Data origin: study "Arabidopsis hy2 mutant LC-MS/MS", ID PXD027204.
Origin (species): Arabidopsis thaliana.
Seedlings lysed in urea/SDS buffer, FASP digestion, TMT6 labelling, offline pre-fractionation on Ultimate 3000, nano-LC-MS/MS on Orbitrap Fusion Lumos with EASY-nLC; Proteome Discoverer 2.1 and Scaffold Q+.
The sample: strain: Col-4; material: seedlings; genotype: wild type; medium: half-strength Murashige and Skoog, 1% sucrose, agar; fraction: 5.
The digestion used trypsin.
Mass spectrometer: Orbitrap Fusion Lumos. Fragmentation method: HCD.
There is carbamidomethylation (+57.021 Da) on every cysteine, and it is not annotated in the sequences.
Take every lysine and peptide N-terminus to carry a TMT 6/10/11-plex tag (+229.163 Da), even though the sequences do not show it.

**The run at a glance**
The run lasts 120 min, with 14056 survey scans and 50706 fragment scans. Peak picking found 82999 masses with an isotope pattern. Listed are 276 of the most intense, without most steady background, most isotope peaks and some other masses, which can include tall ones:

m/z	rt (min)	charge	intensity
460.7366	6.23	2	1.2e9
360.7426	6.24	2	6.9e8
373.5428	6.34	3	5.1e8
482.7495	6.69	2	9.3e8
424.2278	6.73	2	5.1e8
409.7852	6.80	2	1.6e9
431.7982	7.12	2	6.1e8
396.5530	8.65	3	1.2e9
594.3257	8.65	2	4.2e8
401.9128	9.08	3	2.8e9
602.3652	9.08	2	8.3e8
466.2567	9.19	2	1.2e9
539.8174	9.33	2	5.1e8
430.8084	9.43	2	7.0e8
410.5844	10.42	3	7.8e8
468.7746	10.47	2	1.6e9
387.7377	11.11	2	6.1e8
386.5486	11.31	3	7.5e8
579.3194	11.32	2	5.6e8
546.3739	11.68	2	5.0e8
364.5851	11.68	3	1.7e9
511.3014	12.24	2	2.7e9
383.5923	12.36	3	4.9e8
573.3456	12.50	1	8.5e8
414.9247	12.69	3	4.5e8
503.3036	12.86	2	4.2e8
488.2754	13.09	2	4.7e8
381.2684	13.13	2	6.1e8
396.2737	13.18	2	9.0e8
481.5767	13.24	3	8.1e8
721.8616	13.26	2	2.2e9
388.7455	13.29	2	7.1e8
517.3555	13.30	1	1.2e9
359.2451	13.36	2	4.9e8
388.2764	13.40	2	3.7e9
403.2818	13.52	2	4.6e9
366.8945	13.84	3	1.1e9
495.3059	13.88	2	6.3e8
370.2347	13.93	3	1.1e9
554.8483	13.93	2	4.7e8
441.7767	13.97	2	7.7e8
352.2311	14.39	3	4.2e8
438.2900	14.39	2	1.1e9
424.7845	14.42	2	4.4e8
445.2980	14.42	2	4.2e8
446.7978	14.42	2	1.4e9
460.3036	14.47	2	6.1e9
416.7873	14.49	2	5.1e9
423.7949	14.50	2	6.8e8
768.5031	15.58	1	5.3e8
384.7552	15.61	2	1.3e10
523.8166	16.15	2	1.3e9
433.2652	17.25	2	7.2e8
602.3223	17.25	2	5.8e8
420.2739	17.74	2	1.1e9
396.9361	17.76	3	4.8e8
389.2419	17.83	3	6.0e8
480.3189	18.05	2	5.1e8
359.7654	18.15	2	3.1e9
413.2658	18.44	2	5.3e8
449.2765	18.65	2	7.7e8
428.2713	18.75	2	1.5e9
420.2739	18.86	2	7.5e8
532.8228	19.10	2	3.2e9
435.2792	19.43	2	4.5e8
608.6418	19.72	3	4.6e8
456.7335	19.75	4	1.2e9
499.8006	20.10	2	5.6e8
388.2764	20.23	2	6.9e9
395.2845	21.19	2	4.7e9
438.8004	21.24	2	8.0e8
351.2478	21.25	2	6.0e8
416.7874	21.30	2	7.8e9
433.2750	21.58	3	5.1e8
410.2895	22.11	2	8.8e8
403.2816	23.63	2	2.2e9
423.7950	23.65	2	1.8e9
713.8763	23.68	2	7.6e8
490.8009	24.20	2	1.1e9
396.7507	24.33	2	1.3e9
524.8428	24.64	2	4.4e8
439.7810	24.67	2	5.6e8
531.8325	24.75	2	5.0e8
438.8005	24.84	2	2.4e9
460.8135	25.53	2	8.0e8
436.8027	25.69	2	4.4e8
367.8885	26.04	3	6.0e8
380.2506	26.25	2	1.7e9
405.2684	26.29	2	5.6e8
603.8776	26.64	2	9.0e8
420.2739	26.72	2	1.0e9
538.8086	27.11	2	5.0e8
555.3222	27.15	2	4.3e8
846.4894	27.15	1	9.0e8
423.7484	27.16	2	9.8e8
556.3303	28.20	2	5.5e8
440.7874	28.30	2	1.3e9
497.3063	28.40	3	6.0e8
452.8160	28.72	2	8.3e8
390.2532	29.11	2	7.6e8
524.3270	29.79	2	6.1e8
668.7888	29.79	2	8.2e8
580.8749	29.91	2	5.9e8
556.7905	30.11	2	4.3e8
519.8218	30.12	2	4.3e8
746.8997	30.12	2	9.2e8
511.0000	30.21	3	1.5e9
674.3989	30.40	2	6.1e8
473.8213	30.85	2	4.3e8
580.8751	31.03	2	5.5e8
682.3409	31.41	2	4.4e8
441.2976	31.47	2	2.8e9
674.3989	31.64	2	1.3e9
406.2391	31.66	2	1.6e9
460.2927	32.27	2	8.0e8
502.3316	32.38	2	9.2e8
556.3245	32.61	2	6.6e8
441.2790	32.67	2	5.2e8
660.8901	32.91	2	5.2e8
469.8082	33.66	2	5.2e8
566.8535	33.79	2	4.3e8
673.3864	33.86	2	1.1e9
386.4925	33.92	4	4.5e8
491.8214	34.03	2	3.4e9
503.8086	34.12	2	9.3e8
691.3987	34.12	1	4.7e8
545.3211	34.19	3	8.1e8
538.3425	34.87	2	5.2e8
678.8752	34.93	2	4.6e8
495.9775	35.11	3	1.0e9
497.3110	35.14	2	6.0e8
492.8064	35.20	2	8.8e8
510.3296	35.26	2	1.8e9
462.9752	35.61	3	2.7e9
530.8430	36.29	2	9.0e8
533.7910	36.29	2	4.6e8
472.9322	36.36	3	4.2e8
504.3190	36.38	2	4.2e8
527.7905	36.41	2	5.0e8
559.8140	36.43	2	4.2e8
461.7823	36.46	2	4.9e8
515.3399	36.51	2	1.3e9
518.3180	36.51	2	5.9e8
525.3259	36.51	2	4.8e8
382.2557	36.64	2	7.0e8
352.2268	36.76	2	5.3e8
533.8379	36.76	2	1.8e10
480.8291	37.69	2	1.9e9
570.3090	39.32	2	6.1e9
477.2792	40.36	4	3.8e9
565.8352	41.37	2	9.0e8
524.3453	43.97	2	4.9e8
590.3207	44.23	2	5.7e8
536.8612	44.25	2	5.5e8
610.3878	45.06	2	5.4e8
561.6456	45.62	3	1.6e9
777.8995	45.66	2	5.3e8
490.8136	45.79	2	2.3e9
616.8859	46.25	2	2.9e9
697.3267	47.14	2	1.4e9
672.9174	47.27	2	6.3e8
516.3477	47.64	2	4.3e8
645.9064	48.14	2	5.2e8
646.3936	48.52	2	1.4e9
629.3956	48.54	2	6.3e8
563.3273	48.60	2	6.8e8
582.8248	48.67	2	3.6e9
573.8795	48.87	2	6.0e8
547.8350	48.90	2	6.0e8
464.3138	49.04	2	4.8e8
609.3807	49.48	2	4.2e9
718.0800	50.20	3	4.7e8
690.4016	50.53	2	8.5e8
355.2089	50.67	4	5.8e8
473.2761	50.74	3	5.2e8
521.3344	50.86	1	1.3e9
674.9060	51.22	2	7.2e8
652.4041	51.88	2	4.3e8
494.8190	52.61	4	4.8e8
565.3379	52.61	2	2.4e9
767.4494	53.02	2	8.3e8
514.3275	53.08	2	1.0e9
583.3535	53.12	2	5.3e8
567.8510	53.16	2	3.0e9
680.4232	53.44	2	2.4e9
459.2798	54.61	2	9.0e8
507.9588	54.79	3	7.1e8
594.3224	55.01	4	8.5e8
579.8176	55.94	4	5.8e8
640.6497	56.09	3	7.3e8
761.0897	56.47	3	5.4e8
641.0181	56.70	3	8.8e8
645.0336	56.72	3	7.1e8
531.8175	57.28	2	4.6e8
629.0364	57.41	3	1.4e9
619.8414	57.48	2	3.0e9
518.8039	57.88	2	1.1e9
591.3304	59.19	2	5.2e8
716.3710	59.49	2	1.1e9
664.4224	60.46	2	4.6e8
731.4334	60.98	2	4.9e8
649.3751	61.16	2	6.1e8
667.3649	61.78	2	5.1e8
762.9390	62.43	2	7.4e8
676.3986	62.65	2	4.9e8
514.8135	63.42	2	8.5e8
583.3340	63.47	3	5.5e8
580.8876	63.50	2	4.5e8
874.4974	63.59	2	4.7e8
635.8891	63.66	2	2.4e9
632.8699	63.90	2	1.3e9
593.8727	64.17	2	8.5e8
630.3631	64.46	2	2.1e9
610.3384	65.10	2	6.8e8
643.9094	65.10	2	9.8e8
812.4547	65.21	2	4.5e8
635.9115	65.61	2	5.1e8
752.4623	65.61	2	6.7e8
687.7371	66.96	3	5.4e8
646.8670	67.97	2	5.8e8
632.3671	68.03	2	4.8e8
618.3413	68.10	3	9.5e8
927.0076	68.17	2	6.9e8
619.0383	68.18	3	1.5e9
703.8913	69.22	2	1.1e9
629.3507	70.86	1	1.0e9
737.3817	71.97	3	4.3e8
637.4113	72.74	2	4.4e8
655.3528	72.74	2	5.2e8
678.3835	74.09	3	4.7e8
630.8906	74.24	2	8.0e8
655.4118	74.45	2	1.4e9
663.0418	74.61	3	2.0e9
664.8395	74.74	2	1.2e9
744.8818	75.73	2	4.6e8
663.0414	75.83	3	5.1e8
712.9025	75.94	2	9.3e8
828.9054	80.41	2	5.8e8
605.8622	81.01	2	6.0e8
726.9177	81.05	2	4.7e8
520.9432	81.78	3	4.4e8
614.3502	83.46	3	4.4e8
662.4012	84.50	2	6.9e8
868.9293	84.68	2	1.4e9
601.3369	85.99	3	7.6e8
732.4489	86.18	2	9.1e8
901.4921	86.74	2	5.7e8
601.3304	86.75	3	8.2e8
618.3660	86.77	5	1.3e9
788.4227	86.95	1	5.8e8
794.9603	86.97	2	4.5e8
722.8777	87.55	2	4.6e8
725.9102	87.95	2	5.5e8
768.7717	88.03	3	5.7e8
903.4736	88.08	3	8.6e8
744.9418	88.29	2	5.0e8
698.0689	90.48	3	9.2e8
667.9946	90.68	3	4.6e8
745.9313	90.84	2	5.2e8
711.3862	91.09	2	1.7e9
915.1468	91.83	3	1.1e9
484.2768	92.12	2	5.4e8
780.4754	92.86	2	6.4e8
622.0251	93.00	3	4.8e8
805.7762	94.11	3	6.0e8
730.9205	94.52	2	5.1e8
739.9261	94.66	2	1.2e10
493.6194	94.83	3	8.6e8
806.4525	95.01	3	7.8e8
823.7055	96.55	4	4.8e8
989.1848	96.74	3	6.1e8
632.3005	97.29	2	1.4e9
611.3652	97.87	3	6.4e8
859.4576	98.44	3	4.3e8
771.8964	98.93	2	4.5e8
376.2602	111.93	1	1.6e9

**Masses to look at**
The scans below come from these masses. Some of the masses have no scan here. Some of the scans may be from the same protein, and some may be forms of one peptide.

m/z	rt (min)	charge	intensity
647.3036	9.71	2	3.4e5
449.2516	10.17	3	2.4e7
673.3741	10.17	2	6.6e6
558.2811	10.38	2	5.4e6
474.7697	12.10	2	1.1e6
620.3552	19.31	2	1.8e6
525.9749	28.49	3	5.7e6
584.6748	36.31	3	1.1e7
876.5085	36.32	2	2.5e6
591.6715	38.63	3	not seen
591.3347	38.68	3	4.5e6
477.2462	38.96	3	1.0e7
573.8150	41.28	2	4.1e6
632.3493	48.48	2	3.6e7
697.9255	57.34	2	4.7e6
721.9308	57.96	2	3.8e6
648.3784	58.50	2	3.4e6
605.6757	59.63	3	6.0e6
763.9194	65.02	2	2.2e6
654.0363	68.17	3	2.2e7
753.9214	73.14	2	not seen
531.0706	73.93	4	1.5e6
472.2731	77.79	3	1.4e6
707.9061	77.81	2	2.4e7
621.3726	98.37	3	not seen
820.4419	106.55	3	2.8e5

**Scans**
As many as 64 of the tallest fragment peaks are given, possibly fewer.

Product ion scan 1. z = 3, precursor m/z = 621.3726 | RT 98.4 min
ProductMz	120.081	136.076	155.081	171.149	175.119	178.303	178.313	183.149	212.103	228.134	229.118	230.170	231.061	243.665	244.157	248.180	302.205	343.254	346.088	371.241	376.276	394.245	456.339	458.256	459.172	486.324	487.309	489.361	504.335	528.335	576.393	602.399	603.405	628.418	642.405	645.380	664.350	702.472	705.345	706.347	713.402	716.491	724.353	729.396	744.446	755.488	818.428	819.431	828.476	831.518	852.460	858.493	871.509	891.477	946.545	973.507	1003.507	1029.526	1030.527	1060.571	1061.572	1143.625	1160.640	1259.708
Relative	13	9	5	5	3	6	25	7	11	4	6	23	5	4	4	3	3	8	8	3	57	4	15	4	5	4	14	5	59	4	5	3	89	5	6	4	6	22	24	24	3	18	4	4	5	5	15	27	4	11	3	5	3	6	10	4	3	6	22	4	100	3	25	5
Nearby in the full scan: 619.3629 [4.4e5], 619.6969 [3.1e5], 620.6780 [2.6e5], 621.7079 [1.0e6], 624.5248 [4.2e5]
Matches:
1. ILFLDDDVVVQK (99%)
Protein: Probable galacturonosyltransferase 9 (GAUT9, Q9FWA4) (or a close relative)
Annotation:
- Imm-F, 120.081
- int(VQ), 228.134
- int(LD), 229.118
- cleaved tag, 230.170
- int(DD), 231.061
- y2-NH3^2+, 244.157
- y3^2+, 302.205
- b1, 343.254
- int(DDD), 346.088
- y1, 376.276
- b2, 456.339
- int(LDDD), 459.172
- y2-H2O, 486.324
- y2-NH3, 487.309
- y2, 504.335
- b3, 603.405
- y4, 702.472
- b4, 716.491
- b5, 831.518
- b6, 946.545
- b7, 1061.572
- b8, 1160.640
- b9, 1259.708

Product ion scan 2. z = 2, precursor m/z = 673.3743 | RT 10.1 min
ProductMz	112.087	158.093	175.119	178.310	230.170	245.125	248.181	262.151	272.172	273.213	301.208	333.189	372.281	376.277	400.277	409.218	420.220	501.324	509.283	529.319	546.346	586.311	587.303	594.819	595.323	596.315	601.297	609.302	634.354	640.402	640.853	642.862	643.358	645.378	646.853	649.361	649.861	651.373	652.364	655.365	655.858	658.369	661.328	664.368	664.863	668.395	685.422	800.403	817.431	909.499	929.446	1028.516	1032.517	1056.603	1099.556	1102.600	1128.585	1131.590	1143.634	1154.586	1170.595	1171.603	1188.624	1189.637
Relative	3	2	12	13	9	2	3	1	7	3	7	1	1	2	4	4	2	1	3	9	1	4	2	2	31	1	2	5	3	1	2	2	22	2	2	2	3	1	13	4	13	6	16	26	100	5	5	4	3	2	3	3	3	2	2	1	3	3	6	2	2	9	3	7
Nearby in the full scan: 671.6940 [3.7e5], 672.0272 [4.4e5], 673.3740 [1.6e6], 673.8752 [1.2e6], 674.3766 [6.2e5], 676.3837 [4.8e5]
Matches:
1. AVERPGSSASR (99%)
Protein: Eukaryotic translation initiation factor 4B2 (EIF4B2, Q9SAD7)
Annotation:
- Imm-R-NH3, 112.087
- y1-NH3, 158.093
- y1, 175.119
- cleaved tag, 230.170
- y2-NH3, 245.125
- y2, 262.151
- a1, 273.213
- b1, 301.208
- y3, 333.189
- a2, 372.281
- b2, 400.277
- y8^2+, 409.218
- y4, 420.220
- a3, 501.324
- b3, 529.319
- y7, 661.328
- parent-H2O^2+, 664.368
- parent-NH3^2+, 664.863
- b4-NH3, 668.395
- b4, 685.422
- y8-NH3, 800.403
- y8, 817.431
- b7-NH3, 909.499
- y9-NH3, 929.446
- y10-NH3, 1028.516

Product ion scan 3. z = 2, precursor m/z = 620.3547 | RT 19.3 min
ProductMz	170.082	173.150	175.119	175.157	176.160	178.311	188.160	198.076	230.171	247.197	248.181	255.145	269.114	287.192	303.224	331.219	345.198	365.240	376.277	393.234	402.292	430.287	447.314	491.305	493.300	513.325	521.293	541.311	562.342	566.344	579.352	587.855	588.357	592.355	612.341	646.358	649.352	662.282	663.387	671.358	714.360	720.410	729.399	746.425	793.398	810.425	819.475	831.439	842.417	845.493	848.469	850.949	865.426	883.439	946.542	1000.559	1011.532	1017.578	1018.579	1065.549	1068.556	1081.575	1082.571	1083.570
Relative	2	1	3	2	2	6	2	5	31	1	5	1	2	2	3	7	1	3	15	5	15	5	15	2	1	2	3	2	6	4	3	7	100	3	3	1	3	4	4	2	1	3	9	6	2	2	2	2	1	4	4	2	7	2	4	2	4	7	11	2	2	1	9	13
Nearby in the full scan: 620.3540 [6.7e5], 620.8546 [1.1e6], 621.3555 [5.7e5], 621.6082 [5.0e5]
Matches:
1. TVM[+15.9949]TDAK (99%)
Protein: Choline-phosphate cytidylyltransferase 1 (CCT1, Q9ZV56)
Annotation:
- cleaved tag, 230.171
- a1, 303.224
- b1, 331.219
- y1, 376.277
- a2, 402.292
- b2, 430.287
- y2, 447.314
- b3-CH4SO, 513.325
- y3, 562.342
- parent-CH4SO^2+, 588.357
- y4-NH3, 646.358
- y4, 663.387
- b5-CH4SO, 729.399
- y5-CH4SO, 746.425
- b5, 793.398
- y5, 810.425
- y6-CH4SO, 845.493

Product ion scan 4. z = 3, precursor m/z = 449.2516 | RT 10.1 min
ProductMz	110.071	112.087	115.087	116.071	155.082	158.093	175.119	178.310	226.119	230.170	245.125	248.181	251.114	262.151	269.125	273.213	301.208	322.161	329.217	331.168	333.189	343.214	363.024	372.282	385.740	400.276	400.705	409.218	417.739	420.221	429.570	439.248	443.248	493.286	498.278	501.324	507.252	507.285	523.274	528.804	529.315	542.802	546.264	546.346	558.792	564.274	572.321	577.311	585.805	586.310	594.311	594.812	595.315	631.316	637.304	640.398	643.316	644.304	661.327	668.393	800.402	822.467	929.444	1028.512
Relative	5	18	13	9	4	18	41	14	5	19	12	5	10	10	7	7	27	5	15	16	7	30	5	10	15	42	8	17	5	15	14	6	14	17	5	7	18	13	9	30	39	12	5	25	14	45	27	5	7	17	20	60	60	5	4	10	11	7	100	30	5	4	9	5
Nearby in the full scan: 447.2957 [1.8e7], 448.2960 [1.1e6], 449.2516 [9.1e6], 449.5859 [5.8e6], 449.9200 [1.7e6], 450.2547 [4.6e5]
The same neutral mass as scan 2, at another charge and at about the same time. Shared peaks include scan 2's b2, b3, y1, y2, y3, y4, y7 and y8^2+.
Matches:
1. AVERPGSSASR (99%)
Protein: Eukaryotic translation initiation factor 4B2 (EIF4B2, Q9SAD7)
Annotation:
- Imm-R-NH3, 112.087
- int(PG), 155.082
- y1-NH3, 158.093
- y1, 175.119
- cleaved tag, 230.170
- y2-NH3, 245.125
- y2, 262.151
- a1, 273.213
- b1, 301.208
- y7-H2O^2+, 322.161
- y7^2+, 331.168
- y3, 333.189
- b4^2+, 343.214
- a2, 372.282
- b2, 400.276
- y8-NH3^2+, 400.705
- y8^2+, 409.218
- y4, 420.221
- parent-H2O^3+, 443.248
- b8-H2O^2+, 498.278
- a3, 501.324
- y5, 507.252
- b8^2+, 507.285
- y10^2+, 523.274
- b3, 529.315
- b9^2+, 542.802
- y6-H2O, 546.264
- y6, 564.274
- b10-H2O^2+, 577.311
- y7-H2O, 643.316
- y7-NH3, 644.304
- y7, 661.327
- b4-NH3, 668.393
- y8-NH3, 800.402
- b6-NH3, 822.467
- y9-NH3, 929.444
- y10-NH3, 1028.512

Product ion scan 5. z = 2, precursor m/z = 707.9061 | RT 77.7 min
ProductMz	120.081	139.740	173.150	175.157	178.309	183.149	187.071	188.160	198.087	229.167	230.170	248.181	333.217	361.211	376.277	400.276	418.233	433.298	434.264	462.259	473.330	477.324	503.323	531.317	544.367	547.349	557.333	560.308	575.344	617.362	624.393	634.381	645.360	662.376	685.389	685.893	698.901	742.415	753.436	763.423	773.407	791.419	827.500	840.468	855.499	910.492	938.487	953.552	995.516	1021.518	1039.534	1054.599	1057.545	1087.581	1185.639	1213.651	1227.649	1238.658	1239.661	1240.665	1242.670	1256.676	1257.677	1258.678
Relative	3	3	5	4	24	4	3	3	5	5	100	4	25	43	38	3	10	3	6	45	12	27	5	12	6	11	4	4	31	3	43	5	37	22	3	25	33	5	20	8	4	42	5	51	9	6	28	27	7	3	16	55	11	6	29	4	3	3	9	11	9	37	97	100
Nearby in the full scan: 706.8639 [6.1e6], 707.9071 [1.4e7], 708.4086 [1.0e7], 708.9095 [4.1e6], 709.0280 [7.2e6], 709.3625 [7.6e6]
Matches:
1. MTLSEFTK (99%)
Protein: Eukaryotic translation initiation factor 4B2 (EIF4B2, Q9SAD7)
Annotation:
- Imm-F, 120.081
- cleaved tag, 230.170
- a1, 333.217
- b1, 361.211
- y1, 376.277
- a2, 434.264
- b2, 462.259
- y2, 477.324
- a3, 547.349
- b3-H2O, 557.333
- b3, 575.344
- y3, 624.393
- a4, 634.381
- b4, 662.376
- parent-H2O^2+, 698.901
- y4, 753.436
- a5, 763.423
- b5-H2O, 773.407
- b5, 791.419
- y5, 840.468
- a6, 910.492
- b6, 938.487
- y6, 953.552
- b7-H2O, 1021.518
- b7, 1039.534
- y7, 1054.599

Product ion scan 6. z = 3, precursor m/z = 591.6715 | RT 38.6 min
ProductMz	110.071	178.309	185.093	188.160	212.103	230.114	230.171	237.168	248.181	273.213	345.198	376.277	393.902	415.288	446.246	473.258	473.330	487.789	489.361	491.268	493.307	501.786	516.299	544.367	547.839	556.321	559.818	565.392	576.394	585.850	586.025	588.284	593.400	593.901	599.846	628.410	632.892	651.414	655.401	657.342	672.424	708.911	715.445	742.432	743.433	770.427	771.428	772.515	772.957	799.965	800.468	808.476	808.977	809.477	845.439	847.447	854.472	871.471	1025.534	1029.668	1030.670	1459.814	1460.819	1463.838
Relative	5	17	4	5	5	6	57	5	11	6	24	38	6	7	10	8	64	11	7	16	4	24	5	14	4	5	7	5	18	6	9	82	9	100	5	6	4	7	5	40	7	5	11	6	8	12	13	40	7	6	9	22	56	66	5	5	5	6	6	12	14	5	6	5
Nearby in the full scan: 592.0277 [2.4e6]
Matches:
1. DTPNLTTQQAPK isolated at M+1 (99%)
Protein: ADP-ribosylation factor GTPase-activating protein AGD5 (AGD5, Q9FL69)
Annotation:
- cleaved tag, 230.171
- y2^2+, 237.168
- b1, 345.198
- y1, 376.277
- b2, 446.246
- y2, 473.330
- y3, 544.367
- y4-NH3, 655.401
- b4, 657.342
- y4, 672.424
- a5, 742.432
- a5 isotope, 743.433
- b5, 770.427
- b5 isotope, 771.428
- b6, 871.471

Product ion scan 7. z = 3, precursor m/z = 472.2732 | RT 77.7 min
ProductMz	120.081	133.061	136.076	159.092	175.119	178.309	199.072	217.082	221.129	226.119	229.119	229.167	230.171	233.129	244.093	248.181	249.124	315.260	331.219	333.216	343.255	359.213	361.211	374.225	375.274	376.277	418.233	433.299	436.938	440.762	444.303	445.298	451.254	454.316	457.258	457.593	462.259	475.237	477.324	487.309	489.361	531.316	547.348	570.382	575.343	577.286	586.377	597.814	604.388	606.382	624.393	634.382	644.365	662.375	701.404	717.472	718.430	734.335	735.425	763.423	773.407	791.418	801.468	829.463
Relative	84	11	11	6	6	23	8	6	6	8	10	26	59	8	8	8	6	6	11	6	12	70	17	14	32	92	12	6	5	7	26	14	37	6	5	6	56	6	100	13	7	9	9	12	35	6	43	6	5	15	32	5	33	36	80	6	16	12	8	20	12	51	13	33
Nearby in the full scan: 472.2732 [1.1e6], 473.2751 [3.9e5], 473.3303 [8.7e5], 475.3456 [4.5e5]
The same neutral mass as scan 5, in a different charge state and at about the same time. Shared peaks include scan 5's b1, b2, b3, b4, b5, y1, y2 and y3.
Matches:
1. MTLSEFTK (99%)
Protein: Eukaryotic translation initiation factor 4B2 (EIF4B2, Q9SAD7)
Annotation:
- Imm-F, 120.081
- int(SE-H2O), 199.072
- int(SE), 217.082
- int(FT-CO), 221.129
- cleaved tag, 230.171
- int(FT), 249.124
- a1, 333.216
- b1, 361.211
- y1, 376.277
- b2, 462.259
- y2, 477.324
- a3, 547.348
- b3, 575.343
- y3-H2O, 606.382
- y3, 624.393
- a4, 634.382
- b4-H2O, 644.365
- b4, 662.375
- y4-H2O, 735.425
- a5, 763.423
- b5-H2O, 773.407
- b5, 791.418

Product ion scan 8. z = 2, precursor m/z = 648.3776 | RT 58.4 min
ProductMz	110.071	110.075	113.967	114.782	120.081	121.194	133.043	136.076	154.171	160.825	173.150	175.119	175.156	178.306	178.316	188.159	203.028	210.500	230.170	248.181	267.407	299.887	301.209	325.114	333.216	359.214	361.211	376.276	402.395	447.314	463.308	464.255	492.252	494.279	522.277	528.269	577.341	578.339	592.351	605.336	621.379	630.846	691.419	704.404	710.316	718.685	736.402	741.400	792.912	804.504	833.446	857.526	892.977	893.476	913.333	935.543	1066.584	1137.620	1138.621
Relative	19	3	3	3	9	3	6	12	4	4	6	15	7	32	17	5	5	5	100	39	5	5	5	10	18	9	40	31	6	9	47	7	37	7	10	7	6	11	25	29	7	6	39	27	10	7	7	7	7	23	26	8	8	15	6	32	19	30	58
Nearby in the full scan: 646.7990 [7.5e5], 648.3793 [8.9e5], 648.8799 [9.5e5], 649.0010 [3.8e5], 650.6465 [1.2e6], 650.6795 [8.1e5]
Matches:
1. MMIVESK (99%)
Protein: Probable galacturonosyltransferase 9 (GAUT9, Q9FWA4)
Annotation:
- cleaved tag, 230.170
- a1, 333.216
- b1, 361.211
- y1, 376.276
- y2, 463.308
- a2, 464.255
- b2, 492.252
- a3, 577.341
- y3, 592.351
- b3, 605.336
- y4, 691.419
- b4, 704.404
- y5, 804.504
- b5, 833.446
- y6, 935.543

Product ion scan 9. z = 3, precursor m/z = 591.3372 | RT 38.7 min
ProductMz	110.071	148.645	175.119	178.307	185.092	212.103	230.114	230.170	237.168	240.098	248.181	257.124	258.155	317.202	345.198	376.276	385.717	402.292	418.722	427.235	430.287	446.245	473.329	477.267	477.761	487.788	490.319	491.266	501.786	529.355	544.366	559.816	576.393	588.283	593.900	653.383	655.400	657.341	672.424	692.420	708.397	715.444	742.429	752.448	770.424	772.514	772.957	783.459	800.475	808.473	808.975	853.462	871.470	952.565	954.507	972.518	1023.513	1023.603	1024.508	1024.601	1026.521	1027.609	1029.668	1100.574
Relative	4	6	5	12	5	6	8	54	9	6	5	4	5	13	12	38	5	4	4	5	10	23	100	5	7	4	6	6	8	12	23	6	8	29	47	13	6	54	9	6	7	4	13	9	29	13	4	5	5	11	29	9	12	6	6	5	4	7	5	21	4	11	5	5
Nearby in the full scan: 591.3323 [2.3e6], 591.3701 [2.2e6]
Matches:
1. DTPNLTTQQAPK (99%)
Protein: ADP-ribosylation factor GTPase-activating protein AGD5 (AGD5, Q9FL69)
Annotation:
- int(PN), 212.103
- int(TQ), 230.114
- cleaved tag, 230.170
- y2^2+, 237.168
- int(QQ), 257.124
- a1, 317.202
- b1, 345.198
- y1, 376.276
- b2, 446.245
- y2, 473.329
- y3, 544.366
- y4-NH3, 655.400
- b4, 657.341
- y4, 672.424
- a5, 742.429
- b5, 770.424
- y5-NH3, 783.459
- y5, 800.475
- b6-H2O, 853.462
- b6, 871.470
- b7-H2O, 954.507
- b7, 972.518
- b8, 1100.574

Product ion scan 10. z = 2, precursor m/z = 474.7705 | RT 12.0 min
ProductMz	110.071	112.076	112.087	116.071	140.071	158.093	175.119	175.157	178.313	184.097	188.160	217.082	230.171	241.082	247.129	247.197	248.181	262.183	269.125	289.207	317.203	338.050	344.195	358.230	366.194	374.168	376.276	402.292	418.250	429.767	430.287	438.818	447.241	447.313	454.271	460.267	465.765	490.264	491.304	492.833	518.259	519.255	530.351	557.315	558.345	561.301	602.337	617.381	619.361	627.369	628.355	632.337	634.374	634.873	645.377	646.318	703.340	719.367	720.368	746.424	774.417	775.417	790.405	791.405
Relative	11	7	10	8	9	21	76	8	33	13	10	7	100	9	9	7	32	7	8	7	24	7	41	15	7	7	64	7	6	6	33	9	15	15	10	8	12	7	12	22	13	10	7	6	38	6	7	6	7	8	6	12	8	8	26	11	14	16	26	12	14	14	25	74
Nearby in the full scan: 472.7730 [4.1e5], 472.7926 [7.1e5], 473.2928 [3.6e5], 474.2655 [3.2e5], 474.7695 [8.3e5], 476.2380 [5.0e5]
Matches:
1. SIAGSER (60%)
Protein: hypothetical protein (At3g52480, A0A384KFH3), if the peptide is right
Annotation:
- Imm-R-NH3, 112.087
- y1-NH3, 158.093
- y1, 175.119
- cleaved tag, 230.171
- a1, 289.207
- b1, 317.203
- y3-NH3, 374.168
- a2, 402.292
- b2, 430.287
- parent-H2O^2+, 465.765
- y5, 519.255
- a4, 530.351
- b4, 558.345
- a5, 617.381
- b5-H2O, 627.369
- y6, 632.337
- b5, 645.377
- a6, 746.424
- b6, 774.417
- b6 isotope, 775.417

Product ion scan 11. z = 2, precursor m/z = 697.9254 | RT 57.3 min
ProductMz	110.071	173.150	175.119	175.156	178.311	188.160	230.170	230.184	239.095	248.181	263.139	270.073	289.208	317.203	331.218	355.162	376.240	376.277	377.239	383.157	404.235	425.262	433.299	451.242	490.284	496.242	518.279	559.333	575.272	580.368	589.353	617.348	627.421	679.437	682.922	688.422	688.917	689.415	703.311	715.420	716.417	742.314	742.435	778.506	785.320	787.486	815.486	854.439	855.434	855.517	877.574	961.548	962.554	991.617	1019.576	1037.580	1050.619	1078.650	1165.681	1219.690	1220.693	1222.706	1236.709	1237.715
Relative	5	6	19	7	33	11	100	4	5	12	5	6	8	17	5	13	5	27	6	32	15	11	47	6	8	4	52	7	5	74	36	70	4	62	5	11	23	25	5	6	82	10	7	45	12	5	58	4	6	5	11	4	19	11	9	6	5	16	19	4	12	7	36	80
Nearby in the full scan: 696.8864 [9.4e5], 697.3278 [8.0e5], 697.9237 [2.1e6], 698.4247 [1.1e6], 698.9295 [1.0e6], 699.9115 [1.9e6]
Matches:
1. SSNVVVFGK (99%)
Protein: CRS2-associated factor 1, chloroplastic (At2g20020, Q9SL79)
Annotation:
- cleaved tag, 230.170
- a1, 289.208
- b1, 317.203
- a2, 376.240
- y1, 376.277
- b2, 404.235
- y2, 433.299
- a3, 490.284
- b3, 518.279
- y3, 580.368
- a4, 589.353
- b4, 617.348
- y4, 679.437
- a5, 688.422
- parent-H2O^2+, 688.917
- parent-NH3^2+, 689.415
- b5, 716.417
- y5, 778.506
- a6, 787.486
- b6, 815.486
- y6, 877.574
- b7, 962.554
- y7, 991.617
- b8, 1019.576
- y8, 1078.650

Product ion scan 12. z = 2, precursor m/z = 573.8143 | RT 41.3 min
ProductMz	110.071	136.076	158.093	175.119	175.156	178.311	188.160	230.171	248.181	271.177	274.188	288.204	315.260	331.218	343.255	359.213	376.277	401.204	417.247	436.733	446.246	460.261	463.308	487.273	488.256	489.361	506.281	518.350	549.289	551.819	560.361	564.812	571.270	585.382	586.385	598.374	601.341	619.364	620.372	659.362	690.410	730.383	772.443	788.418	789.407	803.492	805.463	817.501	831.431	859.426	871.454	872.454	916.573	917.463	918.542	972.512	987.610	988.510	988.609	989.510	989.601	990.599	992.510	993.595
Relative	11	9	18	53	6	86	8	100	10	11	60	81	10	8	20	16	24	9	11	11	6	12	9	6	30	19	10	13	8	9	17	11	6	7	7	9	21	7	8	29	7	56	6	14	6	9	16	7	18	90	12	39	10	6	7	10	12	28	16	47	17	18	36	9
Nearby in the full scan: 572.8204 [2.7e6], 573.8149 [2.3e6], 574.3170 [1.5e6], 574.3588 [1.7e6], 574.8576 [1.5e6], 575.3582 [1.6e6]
Matches:
1. EEIEELR (50%)
2. EELEELR (45%)
Mass alone cannot separate the I and L versions.
Protein: Eukaryotic translation initiation factor 4B2 (EIF4B2, Q9SAD7) (or a close relative)
Annotation for the leading candidate:
- y1-NH3, 158.093
- y1, 175.119
- cleaved tag, 230.171
- y2-NH3, 271.177
- y2, 288.204
- a1, 331.218
- b1, 359.213
- y3, 417.247
- a2, 460.261
- b2, 488.256
- parent-H2O^2+, 564.812
- b3, 601.341
- b4, 730.383
- y6, 788.418
- a5, 831.431
- b5, 859.426
- b6, 972.512

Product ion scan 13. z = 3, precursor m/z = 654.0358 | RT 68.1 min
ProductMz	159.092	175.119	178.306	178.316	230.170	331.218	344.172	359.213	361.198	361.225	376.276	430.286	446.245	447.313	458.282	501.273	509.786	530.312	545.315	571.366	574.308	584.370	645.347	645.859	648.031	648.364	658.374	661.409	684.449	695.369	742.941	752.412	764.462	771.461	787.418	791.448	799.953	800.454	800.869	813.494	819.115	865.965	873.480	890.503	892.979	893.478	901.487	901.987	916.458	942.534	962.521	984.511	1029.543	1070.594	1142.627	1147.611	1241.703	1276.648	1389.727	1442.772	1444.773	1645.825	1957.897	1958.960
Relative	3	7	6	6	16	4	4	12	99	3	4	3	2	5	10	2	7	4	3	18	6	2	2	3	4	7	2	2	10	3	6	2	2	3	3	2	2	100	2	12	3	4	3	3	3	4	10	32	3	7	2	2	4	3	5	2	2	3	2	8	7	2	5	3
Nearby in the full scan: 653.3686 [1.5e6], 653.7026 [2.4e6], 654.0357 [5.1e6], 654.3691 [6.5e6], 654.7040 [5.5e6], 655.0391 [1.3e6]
Matches:
1. EVLLEEQGKDWR (99%)
Protein: Eukaryotic translation initiation factor 4B2 (EIF4B2, Q9SAD7) (or a close relative)
Annotation:
- Imm-W, 159.092
- y1, 175.119
- cleaved tag, 230.170
- a1, 331.218
- y2-NH3, 344.172
- b1, 359.213
- y2, 361.198
- a2, 430.286
- b2, 458.282
- y6-NH3^2+, 501.273
- y6^2+, 509.786
- int(GKD), 530.312
- b3, 571.366
- y7^2+, 574.308
- parent-H2O^3+, 648.031
- parent-NH3^3+, 648.364
- int(QGKD), 658.374
- b4, 684.449
- y9^2+, 695.369
- b9^2+, 742.941
- b10-H2O^2+, 791.448
- b10^2+, 800.454
- b5, 813.494
- y5-NH3, 873.480
- y5, 890.503
- b6, 942.534
- b7, 1070.594
- y7, 1147.611
- y8, 1276.648
- y9, 1389.727

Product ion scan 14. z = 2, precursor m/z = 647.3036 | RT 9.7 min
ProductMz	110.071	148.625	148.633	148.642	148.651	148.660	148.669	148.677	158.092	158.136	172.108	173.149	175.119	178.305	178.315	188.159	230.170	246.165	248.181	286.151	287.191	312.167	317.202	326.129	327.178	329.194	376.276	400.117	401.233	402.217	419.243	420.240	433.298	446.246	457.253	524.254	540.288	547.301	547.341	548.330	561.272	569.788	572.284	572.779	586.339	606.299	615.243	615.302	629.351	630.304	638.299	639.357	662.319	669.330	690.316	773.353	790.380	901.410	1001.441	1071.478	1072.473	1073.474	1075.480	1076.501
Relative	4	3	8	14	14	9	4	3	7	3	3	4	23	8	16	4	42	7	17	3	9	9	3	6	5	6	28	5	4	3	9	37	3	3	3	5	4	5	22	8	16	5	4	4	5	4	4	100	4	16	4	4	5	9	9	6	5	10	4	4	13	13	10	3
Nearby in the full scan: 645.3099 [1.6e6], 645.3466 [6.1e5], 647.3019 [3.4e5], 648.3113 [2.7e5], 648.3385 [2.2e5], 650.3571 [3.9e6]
Matches:
1. SEDEM[+15.9949]QPGR (85%)
Protein: Eukaryotic translation initiation factor 4B2 (EIF4B2, Q9SAD7)
Annotation:
- y1-NH3, 158.092
- y1, 175.119
- cleaved tag, 230.170
- y3-NH3, 312.167
- b1, 317.202
- y3, 329.194
- b2, 446.246
- y4, 457.253
- y5-CH4SO, 540.288
- b3, 561.272
- parent-CH4SO^2+, 615.302
- parent-H2O^2+, 638.299
- a4, 662.319
- y6-CH4SO, 669.330
- b4, 690.316
- b5-CH4SO, 773.353
- b6-CH4SO, 901.410

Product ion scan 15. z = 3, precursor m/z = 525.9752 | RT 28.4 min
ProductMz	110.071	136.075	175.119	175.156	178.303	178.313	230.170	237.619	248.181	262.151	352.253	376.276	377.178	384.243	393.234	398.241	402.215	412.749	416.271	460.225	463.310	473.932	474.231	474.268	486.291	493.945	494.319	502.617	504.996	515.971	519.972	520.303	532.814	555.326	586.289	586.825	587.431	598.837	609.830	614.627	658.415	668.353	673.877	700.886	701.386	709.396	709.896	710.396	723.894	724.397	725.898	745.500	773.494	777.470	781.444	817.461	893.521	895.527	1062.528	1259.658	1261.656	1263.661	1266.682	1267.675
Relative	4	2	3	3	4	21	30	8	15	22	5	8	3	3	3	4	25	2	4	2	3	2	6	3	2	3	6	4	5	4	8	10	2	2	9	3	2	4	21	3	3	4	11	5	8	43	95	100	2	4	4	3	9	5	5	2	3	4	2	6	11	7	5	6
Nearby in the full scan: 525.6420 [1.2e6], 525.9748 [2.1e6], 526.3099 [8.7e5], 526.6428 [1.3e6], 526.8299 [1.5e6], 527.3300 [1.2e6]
Matches: no peptide assigned

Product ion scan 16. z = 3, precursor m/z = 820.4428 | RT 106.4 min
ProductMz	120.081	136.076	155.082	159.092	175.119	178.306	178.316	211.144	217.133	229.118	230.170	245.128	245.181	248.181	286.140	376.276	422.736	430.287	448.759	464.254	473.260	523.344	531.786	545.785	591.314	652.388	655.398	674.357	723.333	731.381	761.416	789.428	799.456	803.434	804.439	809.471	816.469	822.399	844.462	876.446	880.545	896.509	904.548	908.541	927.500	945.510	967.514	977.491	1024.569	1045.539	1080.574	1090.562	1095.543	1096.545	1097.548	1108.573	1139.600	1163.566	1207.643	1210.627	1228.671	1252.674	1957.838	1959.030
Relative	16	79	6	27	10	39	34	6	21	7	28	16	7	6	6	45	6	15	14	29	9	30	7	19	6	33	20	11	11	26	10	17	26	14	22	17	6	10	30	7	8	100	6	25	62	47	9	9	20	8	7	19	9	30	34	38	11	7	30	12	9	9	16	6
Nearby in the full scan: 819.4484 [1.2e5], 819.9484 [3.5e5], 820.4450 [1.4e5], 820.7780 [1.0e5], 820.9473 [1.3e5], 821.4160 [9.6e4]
Matches:
1. LSEDGLTYVIN[+0.9840]GAPFEFK (99%)
Protein: CRS2-associated factor 1, chloroplastic (At2g20020, Q9SL79)
Annotation:
- Imm-F, 120.081
- Imm-Y, 136.076
- int(PF-CO), 217.133
- int(IN[+0.9840]), 229.118
- cleaved tag, 230.170
- int(PF), 245.128
- int(DGL), 286.140
- y1, 376.276
- b2, 430.287
- y5^2+, 448.759
- y2, 523.344
- y3, 652.388
- b4, 674.357
- b5, 731.381
- y4, 799.456
- a6, 816.469
- b6, 844.462
- y5, 896.509
- b7-H2O, 927.500
- b7, 945.510
- y7, 1024.569
- a8, 1080.574
- b8-H2O, 1090.562
- b8, 1108.573
- y8, 1139.600
- b9, 1207.643
- y9, 1252.674

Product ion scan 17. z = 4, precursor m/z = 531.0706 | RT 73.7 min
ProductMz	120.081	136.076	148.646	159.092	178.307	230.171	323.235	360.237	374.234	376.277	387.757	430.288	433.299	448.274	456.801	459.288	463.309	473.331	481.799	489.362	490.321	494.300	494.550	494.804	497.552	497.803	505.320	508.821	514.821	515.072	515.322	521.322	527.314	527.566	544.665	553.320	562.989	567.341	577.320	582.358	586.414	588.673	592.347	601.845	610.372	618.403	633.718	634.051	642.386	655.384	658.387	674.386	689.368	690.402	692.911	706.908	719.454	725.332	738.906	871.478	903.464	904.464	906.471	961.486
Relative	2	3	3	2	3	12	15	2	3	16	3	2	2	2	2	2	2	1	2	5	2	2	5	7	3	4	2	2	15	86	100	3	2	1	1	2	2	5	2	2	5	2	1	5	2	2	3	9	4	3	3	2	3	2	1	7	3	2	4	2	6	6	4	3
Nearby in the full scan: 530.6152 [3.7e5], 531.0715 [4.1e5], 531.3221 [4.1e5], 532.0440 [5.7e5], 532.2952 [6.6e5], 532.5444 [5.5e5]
Matches:
1. M[+15.9949]LKEEIEELRK (55%)
Protein: Eukaryotic translation initiation factor 4B2 (EIF4B2, Q9SAD7) (or a close relative), if the peptide is right
Annotation:
- cleaved tag, 230.171
- y3^2+, 323.235
- y1, 376.277
- y4^2+, 387.757
- y6^2+, 508.821
- parent-CH4SO^4+, 515.072
- parent-CH4SO^4+ isotope, 515.322
- y9^3+, 544.665
- b5^2+, 553.320
- y10^3+, 582.358
- b7^2+, 674.386
- b8^2+, 738.906

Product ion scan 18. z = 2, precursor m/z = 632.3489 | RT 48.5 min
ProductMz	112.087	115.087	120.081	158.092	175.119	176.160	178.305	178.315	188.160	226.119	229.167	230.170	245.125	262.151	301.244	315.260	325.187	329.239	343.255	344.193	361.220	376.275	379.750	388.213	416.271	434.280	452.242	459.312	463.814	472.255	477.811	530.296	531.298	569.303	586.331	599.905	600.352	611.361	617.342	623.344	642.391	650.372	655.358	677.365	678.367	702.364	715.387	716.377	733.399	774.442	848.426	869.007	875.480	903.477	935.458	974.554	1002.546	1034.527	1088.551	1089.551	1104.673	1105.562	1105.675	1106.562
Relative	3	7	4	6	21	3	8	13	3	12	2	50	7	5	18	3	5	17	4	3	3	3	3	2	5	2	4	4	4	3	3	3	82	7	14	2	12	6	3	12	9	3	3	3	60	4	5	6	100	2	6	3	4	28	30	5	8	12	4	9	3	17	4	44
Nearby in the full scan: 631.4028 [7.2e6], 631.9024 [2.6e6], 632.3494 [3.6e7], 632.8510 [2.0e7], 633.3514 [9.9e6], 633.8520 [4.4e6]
Matches:
1. VSDFPQVSR (99%)
Protein: Eukaryotic translation initiation factor 4B2 (EIF4B2, Q9SAD7)
Annotation:
- Imm-R-NH3, 112.087
- Imm-F, 120.081
- y1-NH3, 158.092
- y1, 175.119
- int(PQ), 226.119
- cleaved tag, 230.170
- y2-NH3, 245.125
- y2, 262.151
- a1, 301.244
- int(PQV), 325.187
- b1, 329.239
- y3-NH3, 344.193
- y3, 361.220
- b2, 416.271
- y4-NH3, 472.255
- b3, 531.298
- y5-NH3, 569.303
- y5, 586.331
- parent-H2O^2+, 623.344
- a4, 650.372
- b4, 678.367
- y6-H2O, 715.387
- y6-NH3, 716.377
- y6, 733.399
- y7, 848.426
- a6, 875.480
- b6, 903.477
- y8, 935.458
- a7, 974.554
- b7, 1002.546

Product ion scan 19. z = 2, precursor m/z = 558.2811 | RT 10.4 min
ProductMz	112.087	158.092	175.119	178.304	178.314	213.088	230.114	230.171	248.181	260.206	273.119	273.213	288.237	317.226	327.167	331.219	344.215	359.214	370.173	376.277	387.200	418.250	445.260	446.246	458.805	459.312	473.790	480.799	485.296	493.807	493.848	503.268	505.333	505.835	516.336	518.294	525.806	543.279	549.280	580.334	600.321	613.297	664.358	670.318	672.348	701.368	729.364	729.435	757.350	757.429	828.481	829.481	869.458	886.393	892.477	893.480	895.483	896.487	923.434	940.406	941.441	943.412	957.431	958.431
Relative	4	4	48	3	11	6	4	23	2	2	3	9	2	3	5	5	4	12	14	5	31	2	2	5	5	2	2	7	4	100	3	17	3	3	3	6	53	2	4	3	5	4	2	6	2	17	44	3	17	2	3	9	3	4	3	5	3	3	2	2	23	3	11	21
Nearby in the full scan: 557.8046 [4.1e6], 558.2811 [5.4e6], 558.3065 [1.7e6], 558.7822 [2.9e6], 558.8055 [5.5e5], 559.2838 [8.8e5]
Matches:
1. ESGPEPDR (99%)
Protein: Eukaryotic translation initiation factor 4B2 (EIF4B2, Q9SAD7)
Annotation:
- Imm-R-NH3, 112.087
- y1-NH3, 158.092
- y1, 175.119
- cleaved tag, 230.171
- y2-NH3, 273.119
- a1, 331.219
- b1, 359.214
- y3-NH3, 370.173
- y3, 387.200
- a2, 418.250
- b2, 446.246
- b3, 503.268
- parent-H2O^2+, 549.280
- b4, 600.321
- y5, 613.297
- y6, 670.318
- a5, 701.368
- b5, 729.364
- y7, 757.350
- b7-H2O, 923.434
- b7, 941.441

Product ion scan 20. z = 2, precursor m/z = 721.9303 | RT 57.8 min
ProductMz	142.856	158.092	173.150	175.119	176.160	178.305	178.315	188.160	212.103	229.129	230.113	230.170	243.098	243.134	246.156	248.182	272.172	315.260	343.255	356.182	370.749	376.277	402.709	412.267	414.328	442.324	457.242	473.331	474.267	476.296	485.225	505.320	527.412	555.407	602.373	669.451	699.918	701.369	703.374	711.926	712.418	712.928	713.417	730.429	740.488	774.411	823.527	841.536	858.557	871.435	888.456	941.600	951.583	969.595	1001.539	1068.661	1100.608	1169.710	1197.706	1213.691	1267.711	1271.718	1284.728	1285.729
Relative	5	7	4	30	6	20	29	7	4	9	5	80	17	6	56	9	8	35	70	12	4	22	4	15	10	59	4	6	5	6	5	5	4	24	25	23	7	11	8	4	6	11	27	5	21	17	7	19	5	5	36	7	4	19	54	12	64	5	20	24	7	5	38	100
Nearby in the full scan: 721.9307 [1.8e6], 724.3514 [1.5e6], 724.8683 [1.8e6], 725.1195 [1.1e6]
Matches:
1. LVINATQVEAR (99%)
Protein: Pentatricopeptide repeat-containing protein At5g46580, chloroplastic (At5g46580, Q9LS25)
Annotation:
- y1-NH3, 158.092
- y1, 175.119
- int(TQ-H2O), 212.103
- y2-NH3, 229.129
- int(TQ), 230.113
- cleaved tag, 230.170
- y2, 246.156
- a1, 315.260
- b1, 343.255
- a2, 414.328
- b2, 442.324
- y4-NH3, 457.242
- y4, 474.267
- a3, 527.412
- b3, 555.407
- b4, 669.451
- y6, 703.374
- parent-H2O^2+, 712.928
- parent-NH3^2+, 713.417
- b5, 740.488
- y7, 774.411
- b6-H2O, 823.527
- b6, 841.536
- y8-NH3, 871.435
- y8, 888.456
- a7, 941.600
- b7-H2O, 951.583
- b7, 969.595
- y9, 1001.539
- b8, 1068.661
- y10, 1100.608
- a9, 1169.710
- b9, 1197.706

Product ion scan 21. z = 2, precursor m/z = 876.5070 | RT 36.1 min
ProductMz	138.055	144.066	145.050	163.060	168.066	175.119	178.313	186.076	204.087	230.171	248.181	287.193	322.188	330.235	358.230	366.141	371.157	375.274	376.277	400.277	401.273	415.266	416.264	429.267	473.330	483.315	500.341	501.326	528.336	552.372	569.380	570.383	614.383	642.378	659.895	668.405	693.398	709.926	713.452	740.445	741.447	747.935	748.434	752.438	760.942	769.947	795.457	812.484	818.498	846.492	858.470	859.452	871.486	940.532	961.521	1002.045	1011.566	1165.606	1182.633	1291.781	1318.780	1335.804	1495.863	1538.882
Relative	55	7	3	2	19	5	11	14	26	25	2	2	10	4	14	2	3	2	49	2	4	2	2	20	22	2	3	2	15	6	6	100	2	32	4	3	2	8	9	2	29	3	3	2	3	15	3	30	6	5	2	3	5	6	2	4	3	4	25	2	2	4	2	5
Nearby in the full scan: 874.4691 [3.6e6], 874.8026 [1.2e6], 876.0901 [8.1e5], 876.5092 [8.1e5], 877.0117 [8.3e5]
Matches:
1. QAVNVAPASDPPK (99%)
Protein: ADP-ribosylation factor GTPase-activating protein AGD5 (AGD5, Q9FL69)
Annotation:
- cleaved tag, 230.171
- a1, 330.235
- b1, 358.230
- int(PASD), 371.157
- y1, 376.277
- a2, 401.273
- b2, 429.267
- y2, 473.330
- a3, 500.341
- b3, 528.336
- y3-H2O, 552.372
- y3, 570.383
- a4, 614.383
- b4, 642.378
- a5, 713.452
- b5, 741.447
- b6-NH3, 795.457
- b6, 812.484
- y7, 940.532
- y8, 1011.566
- b10-NH3, 1165.606
- b10, 1182.633

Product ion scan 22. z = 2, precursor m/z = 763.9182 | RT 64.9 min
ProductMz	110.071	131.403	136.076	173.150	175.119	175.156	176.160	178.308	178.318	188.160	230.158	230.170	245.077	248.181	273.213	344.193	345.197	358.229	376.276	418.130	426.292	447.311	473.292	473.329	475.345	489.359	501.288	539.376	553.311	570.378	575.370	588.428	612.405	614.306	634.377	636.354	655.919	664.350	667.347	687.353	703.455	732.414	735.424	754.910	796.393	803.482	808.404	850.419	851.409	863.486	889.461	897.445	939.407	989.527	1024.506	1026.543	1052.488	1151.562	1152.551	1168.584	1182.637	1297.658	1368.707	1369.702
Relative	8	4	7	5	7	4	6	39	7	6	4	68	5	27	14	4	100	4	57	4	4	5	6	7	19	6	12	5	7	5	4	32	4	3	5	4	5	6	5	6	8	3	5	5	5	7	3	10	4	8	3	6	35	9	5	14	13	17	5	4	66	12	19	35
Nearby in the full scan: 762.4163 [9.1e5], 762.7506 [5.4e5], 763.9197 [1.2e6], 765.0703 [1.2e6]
Matches:
1. N[+0.9840]GVYCDLVK (99%)
Protein: CRS2-associated factor 1, chloroplastic (At2g20020, Q9SL79)
Annotation:
- Imm-Y, 136.076
- cleaved tag, 230.170
- b1, 345.197
- y1, 376.276
- a3, 473.292
- y2, 475.345
- b3, 501.288
- y3, 588.428
- a4, 636.354
- b4, 664.350
- y4, 703.455
- parent-H2O^2+, 754.910
- y5, 863.486
- b6, 939.407
- y6, 1026.543
- b7, 1052.488
- b8, 1151.562
- y8, 1182.637

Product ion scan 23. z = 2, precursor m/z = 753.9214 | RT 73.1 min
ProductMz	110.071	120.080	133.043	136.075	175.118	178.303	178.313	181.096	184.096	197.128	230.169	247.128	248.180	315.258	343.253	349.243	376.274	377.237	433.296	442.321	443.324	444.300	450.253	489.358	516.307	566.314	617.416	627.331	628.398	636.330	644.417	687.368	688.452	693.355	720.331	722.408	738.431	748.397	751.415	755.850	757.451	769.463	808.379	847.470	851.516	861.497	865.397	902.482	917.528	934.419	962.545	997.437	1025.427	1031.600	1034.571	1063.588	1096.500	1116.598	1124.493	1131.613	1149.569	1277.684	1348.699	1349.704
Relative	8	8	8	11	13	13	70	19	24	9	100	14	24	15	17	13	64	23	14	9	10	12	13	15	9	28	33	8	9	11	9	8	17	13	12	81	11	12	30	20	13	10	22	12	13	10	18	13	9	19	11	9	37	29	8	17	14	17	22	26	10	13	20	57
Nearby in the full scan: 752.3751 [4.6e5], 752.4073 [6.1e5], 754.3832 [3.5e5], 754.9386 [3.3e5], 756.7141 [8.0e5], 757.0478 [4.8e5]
Matches: no peptide assigned

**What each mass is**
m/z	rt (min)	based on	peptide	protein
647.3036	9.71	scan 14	SEDEM[+15.9949]QPGR	EIF4B2
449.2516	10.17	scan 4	AVERPGSSASR	EIF4B2
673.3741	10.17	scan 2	AVERPGSSASR	EIF4B2
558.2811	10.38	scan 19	ESGPEPDR	EIF4B2
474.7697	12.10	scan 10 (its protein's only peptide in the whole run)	SIAGSER (uncertain)	hypothetical protein (A0A384KFH3), if the peptide is right (rests on one peptide)
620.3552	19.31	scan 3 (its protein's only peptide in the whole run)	TVM[+15.9949]TDAK	CCT1 (rests on one peptide)
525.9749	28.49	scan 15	unlabelled	-
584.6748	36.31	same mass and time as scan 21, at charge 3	QAVNVAPASDPPK	AGD5
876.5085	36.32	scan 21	QAVNVAPASDPPK	AGD5
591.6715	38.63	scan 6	DTPNLTTQQAPK isolated at M+1	AGD5
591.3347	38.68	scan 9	DTPNLTTQQAPK	AGD5
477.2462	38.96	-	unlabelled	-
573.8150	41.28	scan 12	EEIEELR (I or L uncertain)	EIF4B2 (or a close relative)
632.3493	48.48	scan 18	VSDFPQVSR	EIF4B2
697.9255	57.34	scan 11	SSNVVVFGK	At2g20020
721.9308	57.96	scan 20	LVINATQVEAR	At5g46580
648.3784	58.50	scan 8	MMIVESK	GAUT9
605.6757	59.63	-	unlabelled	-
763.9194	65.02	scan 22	N[+0.9840]GVYCDLVK	At2g20020
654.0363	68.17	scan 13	EVLLEEQGKDWR	EIF4B2 (or a close relative)
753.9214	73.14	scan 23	unlabelled	-
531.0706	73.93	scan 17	M[+15.9949]LKEEIEELRK (uncertain)	EIF4B2 (or a close relative), if the peptide is right
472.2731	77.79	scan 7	MTLSEFTK	EIF4B2
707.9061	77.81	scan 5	MTLSEFTK	EIF4B2
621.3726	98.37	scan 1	ILFLDDDVVVQK	GAUT9 (or a close relative)
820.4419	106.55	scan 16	LSEDGLTYVIN[+0.9840]GAPFEFK	At2g20020

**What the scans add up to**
- Scans 1 and 8: 2 peptides of Probable galacturonosyltransferase 9 (GAUT9, Q9FWA4). These scans cover residues 166-172 and 382-393 of its 561 residues. 1 of the peptides could also come from a close relative.
- Scans 2, 4, 5, 7, 12, 13, 14, 18 and 19: 7 peptides of Eukaryotic translation initiation factor 4B2 (EIF4B2, Q9SAD7). These scans cover residues 54-61, 88-96, 151-159, 243-250, 373-384, 408-414 and 469-479 of its 549 residues. 2 of the peptides could also come from a close relative. Scan 17 may belong here too.
- Scans 6, 9 and 21: 2 peptides of ADP-ribosylation factor GTPase-activating protein AGD5 (AGD5, Q9FL69). These scans cover residues 213-225 and 299-310 of its 483 residues.
- Scans 11, 16 and 22: 3 peptides of CRS2-associated factor 1, chloroplastic (At2g20020, Q9SL79). These scans cover residues 137-154, 385-393 and 647-655 of its 701 residues.